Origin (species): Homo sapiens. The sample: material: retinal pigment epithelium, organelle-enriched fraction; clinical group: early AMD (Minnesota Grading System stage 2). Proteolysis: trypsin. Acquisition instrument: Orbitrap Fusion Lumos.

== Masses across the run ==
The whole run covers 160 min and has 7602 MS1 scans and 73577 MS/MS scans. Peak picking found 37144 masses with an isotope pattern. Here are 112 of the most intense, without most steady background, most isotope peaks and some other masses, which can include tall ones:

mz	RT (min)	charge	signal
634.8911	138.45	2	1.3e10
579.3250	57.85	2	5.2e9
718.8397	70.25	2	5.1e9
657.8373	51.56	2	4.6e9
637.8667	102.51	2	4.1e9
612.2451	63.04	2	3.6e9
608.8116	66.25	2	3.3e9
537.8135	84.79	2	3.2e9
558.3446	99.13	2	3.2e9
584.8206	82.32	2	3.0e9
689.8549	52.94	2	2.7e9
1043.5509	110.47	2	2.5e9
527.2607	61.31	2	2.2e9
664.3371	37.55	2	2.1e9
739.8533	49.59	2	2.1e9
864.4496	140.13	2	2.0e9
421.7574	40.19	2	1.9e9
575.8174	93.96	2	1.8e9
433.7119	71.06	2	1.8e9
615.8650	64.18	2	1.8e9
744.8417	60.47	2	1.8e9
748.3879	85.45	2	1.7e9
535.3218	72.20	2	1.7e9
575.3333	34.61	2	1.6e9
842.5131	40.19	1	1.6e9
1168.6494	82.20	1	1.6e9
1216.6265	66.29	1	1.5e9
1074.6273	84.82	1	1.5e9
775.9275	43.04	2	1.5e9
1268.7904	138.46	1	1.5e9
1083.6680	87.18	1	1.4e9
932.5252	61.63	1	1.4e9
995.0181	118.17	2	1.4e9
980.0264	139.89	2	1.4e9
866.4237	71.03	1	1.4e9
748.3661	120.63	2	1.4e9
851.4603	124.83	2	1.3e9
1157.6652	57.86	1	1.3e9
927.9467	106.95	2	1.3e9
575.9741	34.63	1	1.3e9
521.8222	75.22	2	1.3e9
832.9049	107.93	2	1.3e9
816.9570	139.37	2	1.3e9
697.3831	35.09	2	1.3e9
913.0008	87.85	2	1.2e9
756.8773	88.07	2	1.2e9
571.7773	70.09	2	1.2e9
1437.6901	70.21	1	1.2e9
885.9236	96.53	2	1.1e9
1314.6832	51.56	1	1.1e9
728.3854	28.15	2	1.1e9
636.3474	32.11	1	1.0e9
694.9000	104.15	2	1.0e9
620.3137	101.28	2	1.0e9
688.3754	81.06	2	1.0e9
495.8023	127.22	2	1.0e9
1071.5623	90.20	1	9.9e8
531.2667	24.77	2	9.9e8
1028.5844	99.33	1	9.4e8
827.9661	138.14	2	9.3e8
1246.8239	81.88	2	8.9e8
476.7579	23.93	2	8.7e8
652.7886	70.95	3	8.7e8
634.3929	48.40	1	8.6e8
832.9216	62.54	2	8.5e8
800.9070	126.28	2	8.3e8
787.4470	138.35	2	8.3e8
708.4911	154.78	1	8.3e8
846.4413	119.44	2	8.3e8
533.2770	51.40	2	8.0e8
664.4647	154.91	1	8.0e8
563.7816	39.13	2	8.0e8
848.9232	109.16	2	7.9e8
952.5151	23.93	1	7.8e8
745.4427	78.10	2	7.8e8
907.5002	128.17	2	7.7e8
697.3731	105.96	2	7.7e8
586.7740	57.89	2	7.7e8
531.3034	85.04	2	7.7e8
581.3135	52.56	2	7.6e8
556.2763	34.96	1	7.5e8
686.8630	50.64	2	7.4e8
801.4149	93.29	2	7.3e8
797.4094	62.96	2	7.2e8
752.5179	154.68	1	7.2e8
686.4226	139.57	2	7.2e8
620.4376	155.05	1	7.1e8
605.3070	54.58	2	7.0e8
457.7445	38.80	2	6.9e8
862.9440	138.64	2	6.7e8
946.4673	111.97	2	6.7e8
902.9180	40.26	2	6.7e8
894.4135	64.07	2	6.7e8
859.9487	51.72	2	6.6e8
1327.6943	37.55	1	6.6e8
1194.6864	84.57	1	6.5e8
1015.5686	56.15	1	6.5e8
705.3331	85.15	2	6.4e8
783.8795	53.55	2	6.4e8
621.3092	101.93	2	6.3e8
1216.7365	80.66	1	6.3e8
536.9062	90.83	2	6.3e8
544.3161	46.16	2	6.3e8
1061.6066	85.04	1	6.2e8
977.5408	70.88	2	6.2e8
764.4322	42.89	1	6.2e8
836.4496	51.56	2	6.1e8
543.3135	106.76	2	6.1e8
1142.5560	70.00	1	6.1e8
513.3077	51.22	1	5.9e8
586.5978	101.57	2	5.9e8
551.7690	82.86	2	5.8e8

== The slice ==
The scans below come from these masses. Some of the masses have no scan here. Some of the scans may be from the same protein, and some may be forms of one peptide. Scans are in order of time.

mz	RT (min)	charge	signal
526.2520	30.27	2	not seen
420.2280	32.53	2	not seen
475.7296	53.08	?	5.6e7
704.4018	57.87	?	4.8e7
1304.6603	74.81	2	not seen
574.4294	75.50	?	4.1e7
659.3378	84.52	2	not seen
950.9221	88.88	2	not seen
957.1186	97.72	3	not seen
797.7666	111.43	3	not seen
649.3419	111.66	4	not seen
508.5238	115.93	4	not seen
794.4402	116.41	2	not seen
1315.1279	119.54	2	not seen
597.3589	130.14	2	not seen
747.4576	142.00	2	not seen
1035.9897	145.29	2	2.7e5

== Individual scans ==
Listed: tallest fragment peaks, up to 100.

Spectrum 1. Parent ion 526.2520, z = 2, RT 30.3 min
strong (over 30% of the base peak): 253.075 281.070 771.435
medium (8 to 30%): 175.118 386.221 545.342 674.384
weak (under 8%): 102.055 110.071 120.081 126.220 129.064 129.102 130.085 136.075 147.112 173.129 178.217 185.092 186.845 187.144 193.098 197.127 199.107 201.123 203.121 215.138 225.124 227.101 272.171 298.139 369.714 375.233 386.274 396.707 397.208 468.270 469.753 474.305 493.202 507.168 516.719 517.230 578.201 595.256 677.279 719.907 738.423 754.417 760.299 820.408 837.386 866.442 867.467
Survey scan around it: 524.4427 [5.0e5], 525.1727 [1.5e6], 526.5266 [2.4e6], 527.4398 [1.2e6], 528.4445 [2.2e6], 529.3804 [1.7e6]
Annotation: 175.118: y1 +R; 375.233: y3 +TV; 474.305: y4 +V; 545.342: y5 +A; 674.384: y6 +E; 771.435: y7 +P; 386.221: y7^2+; 281.070: b2 +C[Pyro-carbamidomethyl]H; 507.168: b4 +PE; 578.201: b5 +A; 677.279: b6 +V; 754.417: y7-NH3; 760.299: b7-H2O; 253.075: a2; 173.129: internal VT-CO; 199.107: internal PE-CO; 201.123: internal VT; 227.101: internal PE; 298.139: internal PEA; 397.208: internal PEAV; 102.055: E immonium; 110.071: H immonium
Top hit: C[Pyro-carbamidomethyl]HPEAVTVR
How sure: 0.75
Protein: Tyrosine-protein phosphatase non-receptor type 13 (PTPN13, Q12923), if the peptide is right

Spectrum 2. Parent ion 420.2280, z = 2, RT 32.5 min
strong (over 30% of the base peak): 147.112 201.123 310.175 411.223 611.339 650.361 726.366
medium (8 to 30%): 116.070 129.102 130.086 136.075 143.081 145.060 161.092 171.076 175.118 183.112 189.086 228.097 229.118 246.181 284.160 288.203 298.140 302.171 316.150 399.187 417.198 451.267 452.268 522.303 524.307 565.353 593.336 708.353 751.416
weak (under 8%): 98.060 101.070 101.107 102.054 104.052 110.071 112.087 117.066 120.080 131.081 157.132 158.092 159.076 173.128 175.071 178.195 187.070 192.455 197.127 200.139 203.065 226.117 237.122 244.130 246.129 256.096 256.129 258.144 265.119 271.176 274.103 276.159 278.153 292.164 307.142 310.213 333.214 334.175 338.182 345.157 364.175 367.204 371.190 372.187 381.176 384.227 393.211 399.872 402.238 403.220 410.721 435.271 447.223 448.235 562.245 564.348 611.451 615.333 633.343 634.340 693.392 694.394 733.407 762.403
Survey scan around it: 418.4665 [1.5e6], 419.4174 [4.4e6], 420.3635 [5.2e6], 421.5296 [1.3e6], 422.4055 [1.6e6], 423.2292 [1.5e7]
Annotation: 147.112: y1 +K; 310.175: y2 +Y; 411.223: y3 +T; 524.307: y4 +L; 611.339: y5 +S; 726.366: y6 +D; 229.118: b2 +LD; 316.150: b3 +S; 129.102: y1-H2O; 130.086: y1-NH3; 292.164: y2-H2O; 393.211: y3-H2O; 708.353: y6-H2O; 298.140: b3-H2O; 201.123: a2; 284.160: internal SLT-H2O; 302.171: internal SLT; 417.198: internal DSLT; 101.107: K immonium; 136.075: Y immonium
Top hit: LDSLTYK
How sure: 0.99
Protein: Chloride channel CLIC-like protein 1 (CLCC1, Q96S66)
Another precursor seems to contribute: SGEILYR/2 at m/z 419.23, with 145.060: b2; 175.118: y1; 274.103: b3; 338.182: y2; 451.267: y3; 564.348: y4; 693.392: y5

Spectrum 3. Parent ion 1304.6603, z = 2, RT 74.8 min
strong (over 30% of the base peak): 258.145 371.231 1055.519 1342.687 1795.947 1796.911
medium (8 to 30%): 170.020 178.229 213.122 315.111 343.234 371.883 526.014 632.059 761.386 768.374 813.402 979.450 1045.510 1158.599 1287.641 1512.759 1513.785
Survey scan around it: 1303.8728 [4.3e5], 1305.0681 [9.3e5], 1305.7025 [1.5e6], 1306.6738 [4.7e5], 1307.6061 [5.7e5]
Annotation: 1342.687: y12; 1512.759: y14 +GI; 1795.947: y17 +PSV; 1055.519: y20^2+ +PGC[Carbamidomethyl]; 258.145: b3 +SAV; 371.231: b4 +L; 813.402: b8; 979.450: b10-H2O; 1158.599: b23-NH3^2+; 343.234: a4
Top hit: SAVLQPGC[Carbamidomethyl]PSVGIPHSGYVNAQLEK
How sure: 0.90
Protein: Vacuolar protein sorting-associated protein 18 homolog (VPS18, Q9P253)

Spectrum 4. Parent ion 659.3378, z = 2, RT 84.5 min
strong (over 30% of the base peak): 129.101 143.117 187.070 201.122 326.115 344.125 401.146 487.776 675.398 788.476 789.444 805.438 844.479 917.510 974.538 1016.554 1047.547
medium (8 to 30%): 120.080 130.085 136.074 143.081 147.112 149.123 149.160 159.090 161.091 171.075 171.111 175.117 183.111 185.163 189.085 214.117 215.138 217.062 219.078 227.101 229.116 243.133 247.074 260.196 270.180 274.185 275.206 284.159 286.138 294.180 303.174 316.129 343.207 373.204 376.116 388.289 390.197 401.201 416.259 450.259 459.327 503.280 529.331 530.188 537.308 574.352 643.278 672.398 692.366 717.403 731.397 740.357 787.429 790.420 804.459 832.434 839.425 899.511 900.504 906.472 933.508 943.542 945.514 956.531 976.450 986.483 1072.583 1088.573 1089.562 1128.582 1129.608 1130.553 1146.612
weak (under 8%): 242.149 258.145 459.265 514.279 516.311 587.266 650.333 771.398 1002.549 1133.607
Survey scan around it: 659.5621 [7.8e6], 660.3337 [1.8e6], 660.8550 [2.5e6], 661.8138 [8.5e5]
Annotation: 147.112: y1 +K; 275.206: y2 +K; 388.289: y3 +L; 459.327: y4 +A; 574.352: y5 +D; 675.398: y6 +T; 788.476: y7 +I; 459.265: y8^2+ +E; 974.538: y9 +G; 487.776: y9^2+; 537.308: y10^2+ +V; 344.125: b3 +C[Pyro-carbamidomethyl]TV; 401.146: b4 +G; 530.188: b5 +E; 129.101: y1-H2O; 130.085: y1-NH3; 899.511: y8-H2O; 900.504: y8-NH3; 450.259: y8-H2O^2+; 956.531: y9-H2O; 326.115: b3-H2O; 217.062: a2; 316.129: a3; 650.333: p-H2O^2+; 258.145: internal TVG; 286.138: internal VGE; 401.201: internal GEIT
Top hit: C[Pyro-carbamidomethyl]TVGEITDALKK
How sure: 0.75
Protein: Methylmalonyl-CoA mutase, mitochondrial (MMUT, P22033), if the peptide is right

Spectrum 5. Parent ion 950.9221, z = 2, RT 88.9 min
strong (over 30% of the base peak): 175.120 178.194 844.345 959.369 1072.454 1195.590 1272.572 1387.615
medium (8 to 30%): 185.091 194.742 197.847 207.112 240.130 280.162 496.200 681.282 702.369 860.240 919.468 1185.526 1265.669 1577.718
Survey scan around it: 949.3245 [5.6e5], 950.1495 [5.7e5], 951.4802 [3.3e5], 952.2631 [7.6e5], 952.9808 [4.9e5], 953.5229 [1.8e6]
Annotation: 175.120: y1 +R; 681.282: y5; 844.345: y6 +Y; 959.369: y7 +D; 1072.454: y8 +L; 1185.526: y9 +L; 1272.572: y10 +S; 1387.615: y11 +D; 185.091: b2 +PS; 280.162: b3-H2O
Top hit: PSLESDSLLDYSC[Carbamidomethyl]MQR
How sure: 0.99
Protein: V-type proton ATPase 116 kDa subunit a 2 (ATP6V0A2, Q9Y487)

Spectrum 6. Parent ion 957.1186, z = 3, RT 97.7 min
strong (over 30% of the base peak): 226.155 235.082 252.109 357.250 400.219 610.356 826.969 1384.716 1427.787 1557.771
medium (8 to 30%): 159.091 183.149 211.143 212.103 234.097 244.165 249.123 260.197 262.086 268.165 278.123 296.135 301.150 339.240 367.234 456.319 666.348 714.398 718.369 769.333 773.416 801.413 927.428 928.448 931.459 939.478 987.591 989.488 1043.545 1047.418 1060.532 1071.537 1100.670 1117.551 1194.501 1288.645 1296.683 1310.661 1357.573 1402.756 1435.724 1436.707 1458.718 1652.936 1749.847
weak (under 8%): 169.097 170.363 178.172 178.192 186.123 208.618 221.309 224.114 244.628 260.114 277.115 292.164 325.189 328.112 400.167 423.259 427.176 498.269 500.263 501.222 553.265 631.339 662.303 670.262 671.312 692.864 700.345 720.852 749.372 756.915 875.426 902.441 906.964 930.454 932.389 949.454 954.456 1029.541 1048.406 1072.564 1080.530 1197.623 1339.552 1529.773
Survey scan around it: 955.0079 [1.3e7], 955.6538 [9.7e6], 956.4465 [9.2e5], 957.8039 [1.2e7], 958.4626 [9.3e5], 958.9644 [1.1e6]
Annotation: 301.150: y3 +D[Dehydrated]GK; 400.219: y4 +V; 610.356: y6 +PI; 773.416: y7 +Y; 989.488: y9 +SE; 1060.532: y10 +A; 1384.716: y13 +PNL; 692.864: y13^2+; 756.915: y14^2+ +K; 296.135: b3 +GTH; 427.176: b4 +M; 670.262: b6 +EN; 769.333: b7 +V; 932.389: b8 +Y; 1047.418: b9 +D; 1194.501: b10 +F; 1357.573: b11 +Y; 186.123: y2-H2O; 278.123: b3-H2O; 1339.552: b11-H2O; 325.189: internal PNL
Top hit: GTHMENVYDFYKPNLASEYPIVD[Dehydrated]GK
How sure: 0.80
Protein: Hydroxymethylglutaryl-CoA synthase, mitochondrial (HMGCS2, P54868), if the peptide is right

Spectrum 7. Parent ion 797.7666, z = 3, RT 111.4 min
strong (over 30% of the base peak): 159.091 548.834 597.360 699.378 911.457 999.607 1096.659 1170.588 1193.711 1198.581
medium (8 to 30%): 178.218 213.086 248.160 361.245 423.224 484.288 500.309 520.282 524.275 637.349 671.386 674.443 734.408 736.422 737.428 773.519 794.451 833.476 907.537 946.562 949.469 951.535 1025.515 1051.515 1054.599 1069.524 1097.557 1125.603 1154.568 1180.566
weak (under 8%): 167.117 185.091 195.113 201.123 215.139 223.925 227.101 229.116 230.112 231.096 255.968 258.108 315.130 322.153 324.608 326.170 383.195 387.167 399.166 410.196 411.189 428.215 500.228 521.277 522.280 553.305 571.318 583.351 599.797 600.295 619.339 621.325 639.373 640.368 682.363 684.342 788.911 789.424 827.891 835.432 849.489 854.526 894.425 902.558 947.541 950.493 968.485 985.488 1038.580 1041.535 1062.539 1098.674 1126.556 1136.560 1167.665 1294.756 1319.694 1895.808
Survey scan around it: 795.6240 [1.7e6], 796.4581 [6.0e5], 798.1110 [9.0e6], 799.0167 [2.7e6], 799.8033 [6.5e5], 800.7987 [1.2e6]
Annotation: 248.160: y2 +TK; 361.245: y3 +L; 674.443: y6 +TLV; 773.519: y7 +V; 902.558: y8 +E; 999.607: y9 +P; 500.309: y9^2+; 1096.659: y10 +P; 548.834: y10^2+; 1193.711: y11 +P; 597.360: y11^2+; 1294.756: y12 +T; 484.288: b4; 571.318: b5 +S; 699.378: b6 +Q; 911.457: b8 +PD; 1198.581: b10 +WT; 599.797: b10^2+; 639.373: y12-NH3^2+; 789.424: y14-H2O^2+; 553.305: b5-H2O; 894.425: b8-NH3; 1180.566: b10-H2O; 671.386: a6; 1170.588: a10; 167.117: internal PP-CO; 185.091: internal PD-CO; 195.113: internal PP; 201.123: internal VT; 213.086: internal PD; 215.139: internal TL; 227.101: internal PE; 229.116: internal EV; 326.170: internal PEV; 399.166: internal PDW; 423.224: internal PPEV; 621.325: internal PPPEVT; 159.091: W immonium; 600.295: b10^2+ isotope
Top hit: VREVSQPDWTPPPEVTLVLTK
How sure: 0.99
Protein: Protein disulfide-isomerase A4 (PDIA4, P13667)

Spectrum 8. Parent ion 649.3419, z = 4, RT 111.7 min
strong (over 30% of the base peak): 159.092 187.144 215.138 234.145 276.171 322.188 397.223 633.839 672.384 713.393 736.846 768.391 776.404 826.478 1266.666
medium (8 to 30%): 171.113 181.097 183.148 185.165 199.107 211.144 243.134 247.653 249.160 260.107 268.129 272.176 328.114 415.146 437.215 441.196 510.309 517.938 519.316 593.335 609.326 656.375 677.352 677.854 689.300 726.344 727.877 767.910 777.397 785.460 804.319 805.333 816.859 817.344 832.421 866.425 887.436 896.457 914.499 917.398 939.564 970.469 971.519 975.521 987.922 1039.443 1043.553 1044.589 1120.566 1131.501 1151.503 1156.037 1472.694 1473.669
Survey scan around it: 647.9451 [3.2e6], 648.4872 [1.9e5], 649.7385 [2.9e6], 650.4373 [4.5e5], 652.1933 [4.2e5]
Annotation: 234.145: y2 +SK; 519.316: y5 +ATI; 656.375: y6 +H; 713.393: y7 +G; 826.478: y8 +L; 939.564: y9 +I; 1266.666: y12 +PDD; 633.839: y12^2+; 677.352: y13^2+ +S; 727.877: y14^2+ +T; 776.404: y15^2+ +P; 517.938: y15^3+; 276.171: b2 +FK; 672.384: b5 +PLW; 785.460: b6 +I; 914.499: b7 +E; 1043.553: b8 +E; 832.421: y16-NH3^2+; 328.114: internal PDD; 397.223: internal PLW; 415.146: internal SPDD; 441.196: internal PDDI; 510.309: internal PLWI; 768.391: internal PLWIEE; 159.092: W immonium; 677.854: y13^2+ isotope
Top hit: FKPLWIEEPTSPDDILGHATISK
How sure: 0.99
Protein: Mitochondrial enolase superfamily member 1 (ENOSF1, Q7L5Y1)

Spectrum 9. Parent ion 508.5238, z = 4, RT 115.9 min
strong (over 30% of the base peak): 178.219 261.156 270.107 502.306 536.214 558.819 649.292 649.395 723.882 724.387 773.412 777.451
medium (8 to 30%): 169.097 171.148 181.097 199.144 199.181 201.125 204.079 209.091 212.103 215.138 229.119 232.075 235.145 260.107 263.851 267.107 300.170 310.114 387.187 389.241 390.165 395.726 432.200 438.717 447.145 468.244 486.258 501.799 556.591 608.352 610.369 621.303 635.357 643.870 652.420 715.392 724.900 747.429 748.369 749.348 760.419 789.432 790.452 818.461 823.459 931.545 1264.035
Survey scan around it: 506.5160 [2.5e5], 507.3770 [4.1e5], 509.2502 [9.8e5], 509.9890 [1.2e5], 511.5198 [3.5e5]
Annotation: 261.156: y2 +NK; 610.369: y5 +HVL; 747.429: y6 +H; 818.461: y7 +A; 931.545: y8 +L; 501.799: y9^2+ +A; 558.819: y10^2+ +N; 608.352: y11^2+ +V; 643.870: y12^2+ +A; 723.882: y13^2+ +C[Carbamidomethyl]; 773.412: y14^2+ +V; 387.187: b4; 486.258: b5 +V; 635.357: y12-NH3^2+; 270.107: b3-H2O; 468.244: b5-H2O; 724.387: y13^2+ isotope
Top hit: GTEVVVC[Carbamidomethyl]AVNALAHHVLNK
How sure: 0.99
Protein: Mitochondrial enolase superfamily member 1 (ENOSF1, Q7L5Y1)

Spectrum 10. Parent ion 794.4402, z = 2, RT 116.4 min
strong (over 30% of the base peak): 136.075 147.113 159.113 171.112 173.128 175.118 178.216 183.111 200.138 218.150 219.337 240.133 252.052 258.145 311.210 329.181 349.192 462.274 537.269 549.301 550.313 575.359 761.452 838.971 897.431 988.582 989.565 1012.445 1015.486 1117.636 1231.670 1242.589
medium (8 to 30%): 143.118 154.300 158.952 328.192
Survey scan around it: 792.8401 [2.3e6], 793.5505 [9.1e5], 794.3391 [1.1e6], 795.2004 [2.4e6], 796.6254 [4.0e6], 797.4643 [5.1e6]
Annotation: 147.113: y1 +K; 218.150: y2 +A; 349.192: y3 +M; 462.274: y4 +L; 575.359: y5 +L; 761.452: y7 +SV; 988.582: y9 +NL; 1117.636: y10 +E; 1231.670: y11 +N; 171.112: b2 +LG; 258.145: b3 +S; 200.138: y2-H2O; 550.313: y10-H2O^2+; 240.133: b3-H2O; 897.431: b9-NH3; 143.118: a2
Top hit: LGSVNENLSVLLMAK
How sure: 0.99
Protein: Mitochondrial enolase superfamily member 1 (ENOSF1, Q7L5Y1)

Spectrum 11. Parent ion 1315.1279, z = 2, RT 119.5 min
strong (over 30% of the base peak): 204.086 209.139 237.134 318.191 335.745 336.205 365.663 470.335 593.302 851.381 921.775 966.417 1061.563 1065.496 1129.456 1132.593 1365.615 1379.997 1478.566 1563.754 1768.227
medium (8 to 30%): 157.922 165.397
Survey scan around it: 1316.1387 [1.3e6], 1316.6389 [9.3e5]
Annotation: 470.335: y4; 1061.563: y9; 1132.593: y10 +A; 1563.754: y14; 237.134: b2 +HV; 336.205: b3 +V; 593.302: b5 +QE; 851.381: b7 +EE; 966.417: b8 +D; 1065.496: b9 +V; 1365.615: b12 +QTA; 318.191: b3-H2O; 209.139: a2
Top hit: HVVQEEEDVQTAMAC[Carbamidomethyl]LASC[Carbamidomethyl]PLLK as its M+1 isotope
How sure: 0.90
Protein: Vacuolar protein sorting-associated protein 18 homolog (VPS18, Q9P253)

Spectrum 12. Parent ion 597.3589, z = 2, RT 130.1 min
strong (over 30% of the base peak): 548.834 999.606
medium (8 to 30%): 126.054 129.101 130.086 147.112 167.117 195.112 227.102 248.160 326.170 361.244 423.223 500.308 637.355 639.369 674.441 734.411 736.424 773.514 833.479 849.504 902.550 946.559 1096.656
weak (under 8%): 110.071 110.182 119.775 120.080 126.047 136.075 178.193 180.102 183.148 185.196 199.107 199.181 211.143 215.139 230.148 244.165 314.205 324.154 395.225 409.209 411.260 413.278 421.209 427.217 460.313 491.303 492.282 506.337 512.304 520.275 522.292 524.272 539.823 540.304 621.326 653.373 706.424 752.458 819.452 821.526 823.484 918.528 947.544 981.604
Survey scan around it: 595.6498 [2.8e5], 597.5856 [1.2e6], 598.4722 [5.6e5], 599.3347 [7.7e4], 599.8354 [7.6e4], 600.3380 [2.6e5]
Against scan 7, this peptide measures about 1197.57 Da lighter. Shared peaks include that scan's y3, y6, y7, y8, y9, y9^2+, y10 and y10^2+.
Annotation: 147.112: y1 +K; 248.160: y2 +T; 361.244: y3 +L; 460.313: y4 +V; 674.441: y6 +TL; 773.514: y7 +V; 902.550: y8 +E; 999.606: y9 +P; 500.308: y9^2+; 1096.656: y10 +P; 548.834: y10^2+; 195.112: b2 +PP; 421.209: b4 +PE; 520.275: b5 +V; 621.326: b6 +T; 734.411: b7 +L; 833.479: b8 +V; 946.559: b9 +L; 129.101: y1-H2O; 130.086: y1-NH3; 230.148: y2-H2O; 981.604: y9-H2O; 491.303: y9-H2O^2+; 539.823: y10-H2O^2+; 167.117: a2; 492.282: a5; 199.107: internal PE-CO; 215.139: internal TL; 227.102: internal PE; 314.205: internal VTL; 324.154: internal PPE; 326.170: internal PEV; 413.278: internal VTLV; 423.223: internal PPEV; 427.217: internal PEVT; 524.272: internal PPEVT; 540.304: internal PEVTL; 637.355: internal PPEVTL; 639.369: internal PEVTLV
Top hit: PPPEVTLVLTK
How sure: 0.99
Protein: Protein disulfide-isomerase A4 (PDIA4, P13667)

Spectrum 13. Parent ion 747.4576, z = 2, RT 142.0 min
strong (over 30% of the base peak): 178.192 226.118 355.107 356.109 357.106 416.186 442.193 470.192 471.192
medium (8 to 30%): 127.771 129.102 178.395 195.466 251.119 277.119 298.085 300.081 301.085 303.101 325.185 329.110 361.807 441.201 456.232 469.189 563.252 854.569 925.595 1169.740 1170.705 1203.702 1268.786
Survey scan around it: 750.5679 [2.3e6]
Annotation: 854.569: y8; 925.595: y9 +A; 1169.740: y11 +ML; 1268.786: y12 +V; 226.118: b2 +PQ; 325.185: b3 +V; 456.232: b4 +M; 129.102: y1-H2O
Top hit: PQVMLAPLISIALK
How sure: 0.85
Protein: Phosphoglucomutase-1 (PGM1, P36871)

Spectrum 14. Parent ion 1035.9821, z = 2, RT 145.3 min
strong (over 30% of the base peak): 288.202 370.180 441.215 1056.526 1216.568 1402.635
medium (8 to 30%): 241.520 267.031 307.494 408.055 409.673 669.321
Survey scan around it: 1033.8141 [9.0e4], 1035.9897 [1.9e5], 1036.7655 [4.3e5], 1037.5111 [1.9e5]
Annotation: 288.202: y2 +LR; 1056.526: y9; 1216.568: y10 +C[Carbamidomethyl]; 1402.635: y11 +W; 370.180: b3 +C[Pyro-carbamidomethyl]LI; 441.215: b4 +A; 669.321: b6 +EV
Top hit: C[Pyro-carbamidomethyl]LIAEVWC[Carbamidomethyl]PEADLQDLR
How sure: 0.40
Protein: V-type proton ATPase 116 kDa subunit a 2 (ATP6V0A2, Q9Y487), if the peptide is right

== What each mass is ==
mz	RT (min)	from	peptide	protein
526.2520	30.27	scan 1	C[Pyro-carbamidomethyl]HPEAVTVR (uncertain)	PTPN13, if the peptide is right
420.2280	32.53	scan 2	LDSLTYK	CLCC1
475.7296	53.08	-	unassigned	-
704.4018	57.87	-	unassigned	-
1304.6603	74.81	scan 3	SAVLQPGC[Carbamidomethyl]PSVGIPHSGYVNAQLEK	VPS18
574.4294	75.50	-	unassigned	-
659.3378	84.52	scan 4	C[Pyro-carbamidomethyl]TVGEITDALKK (uncertain)	MMUT, if the peptide is right
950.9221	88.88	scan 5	PSLESDSLLDYSC[Carbamidomethyl]MQR	ATP6V0A2
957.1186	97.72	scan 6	GTHMENVYDFYKPNLASEYPIVD[Dehydrated]GK (uncertain)	HMGCS2, if the peptide is right
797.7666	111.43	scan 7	VREVSQPDWTPPPEVTLVLTK	PDIA4
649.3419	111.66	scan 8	FKPLWIEEPTSPDDILGHATISK	ENOSF1
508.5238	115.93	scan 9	GTEVVVC[Carbamidomethyl]AVNALAHHVLNK	ENOSF1
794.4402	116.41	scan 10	LGSVNENLSVLLMAK	ENOSF1
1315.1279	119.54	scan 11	HVVQEEEDVQTAMAC[Carbamidomethyl]LASC[Carbamidomethyl]PLLK as its M+1 isotope	VPS18
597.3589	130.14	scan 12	PPPEVTLVLTK	PDIA4
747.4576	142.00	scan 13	PQVMLAPLISIALK	PGM1
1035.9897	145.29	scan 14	C[Pyro-carbamidomethyl]LIAEVWC[Carbamidomethyl]PEADLQDLR (only a guess)	ATP6V0A2, if the peptide is right

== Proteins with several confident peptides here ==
- Scans 3 and 11: 2 peptides of Vacuolar protein sorting-associated protein 18 homolog (VPS18, Q9P253). These scans cover residues 15-39 and 762-784 of its 973 residues.
- Scans 7 and 12: 2 peptides of Protein disulfide-isomerase A4 (PDIA4, P13667). These scans cover residues 164-184 of its 645 residues.
- Scans 8, 9 and 10: 3 peptides of Mitochondrial enolase superfamily member 1 (ENOSF1, Q7L5Y1). These scans cover residues 61-79, 270-292 and 332-346 of its 443 residues.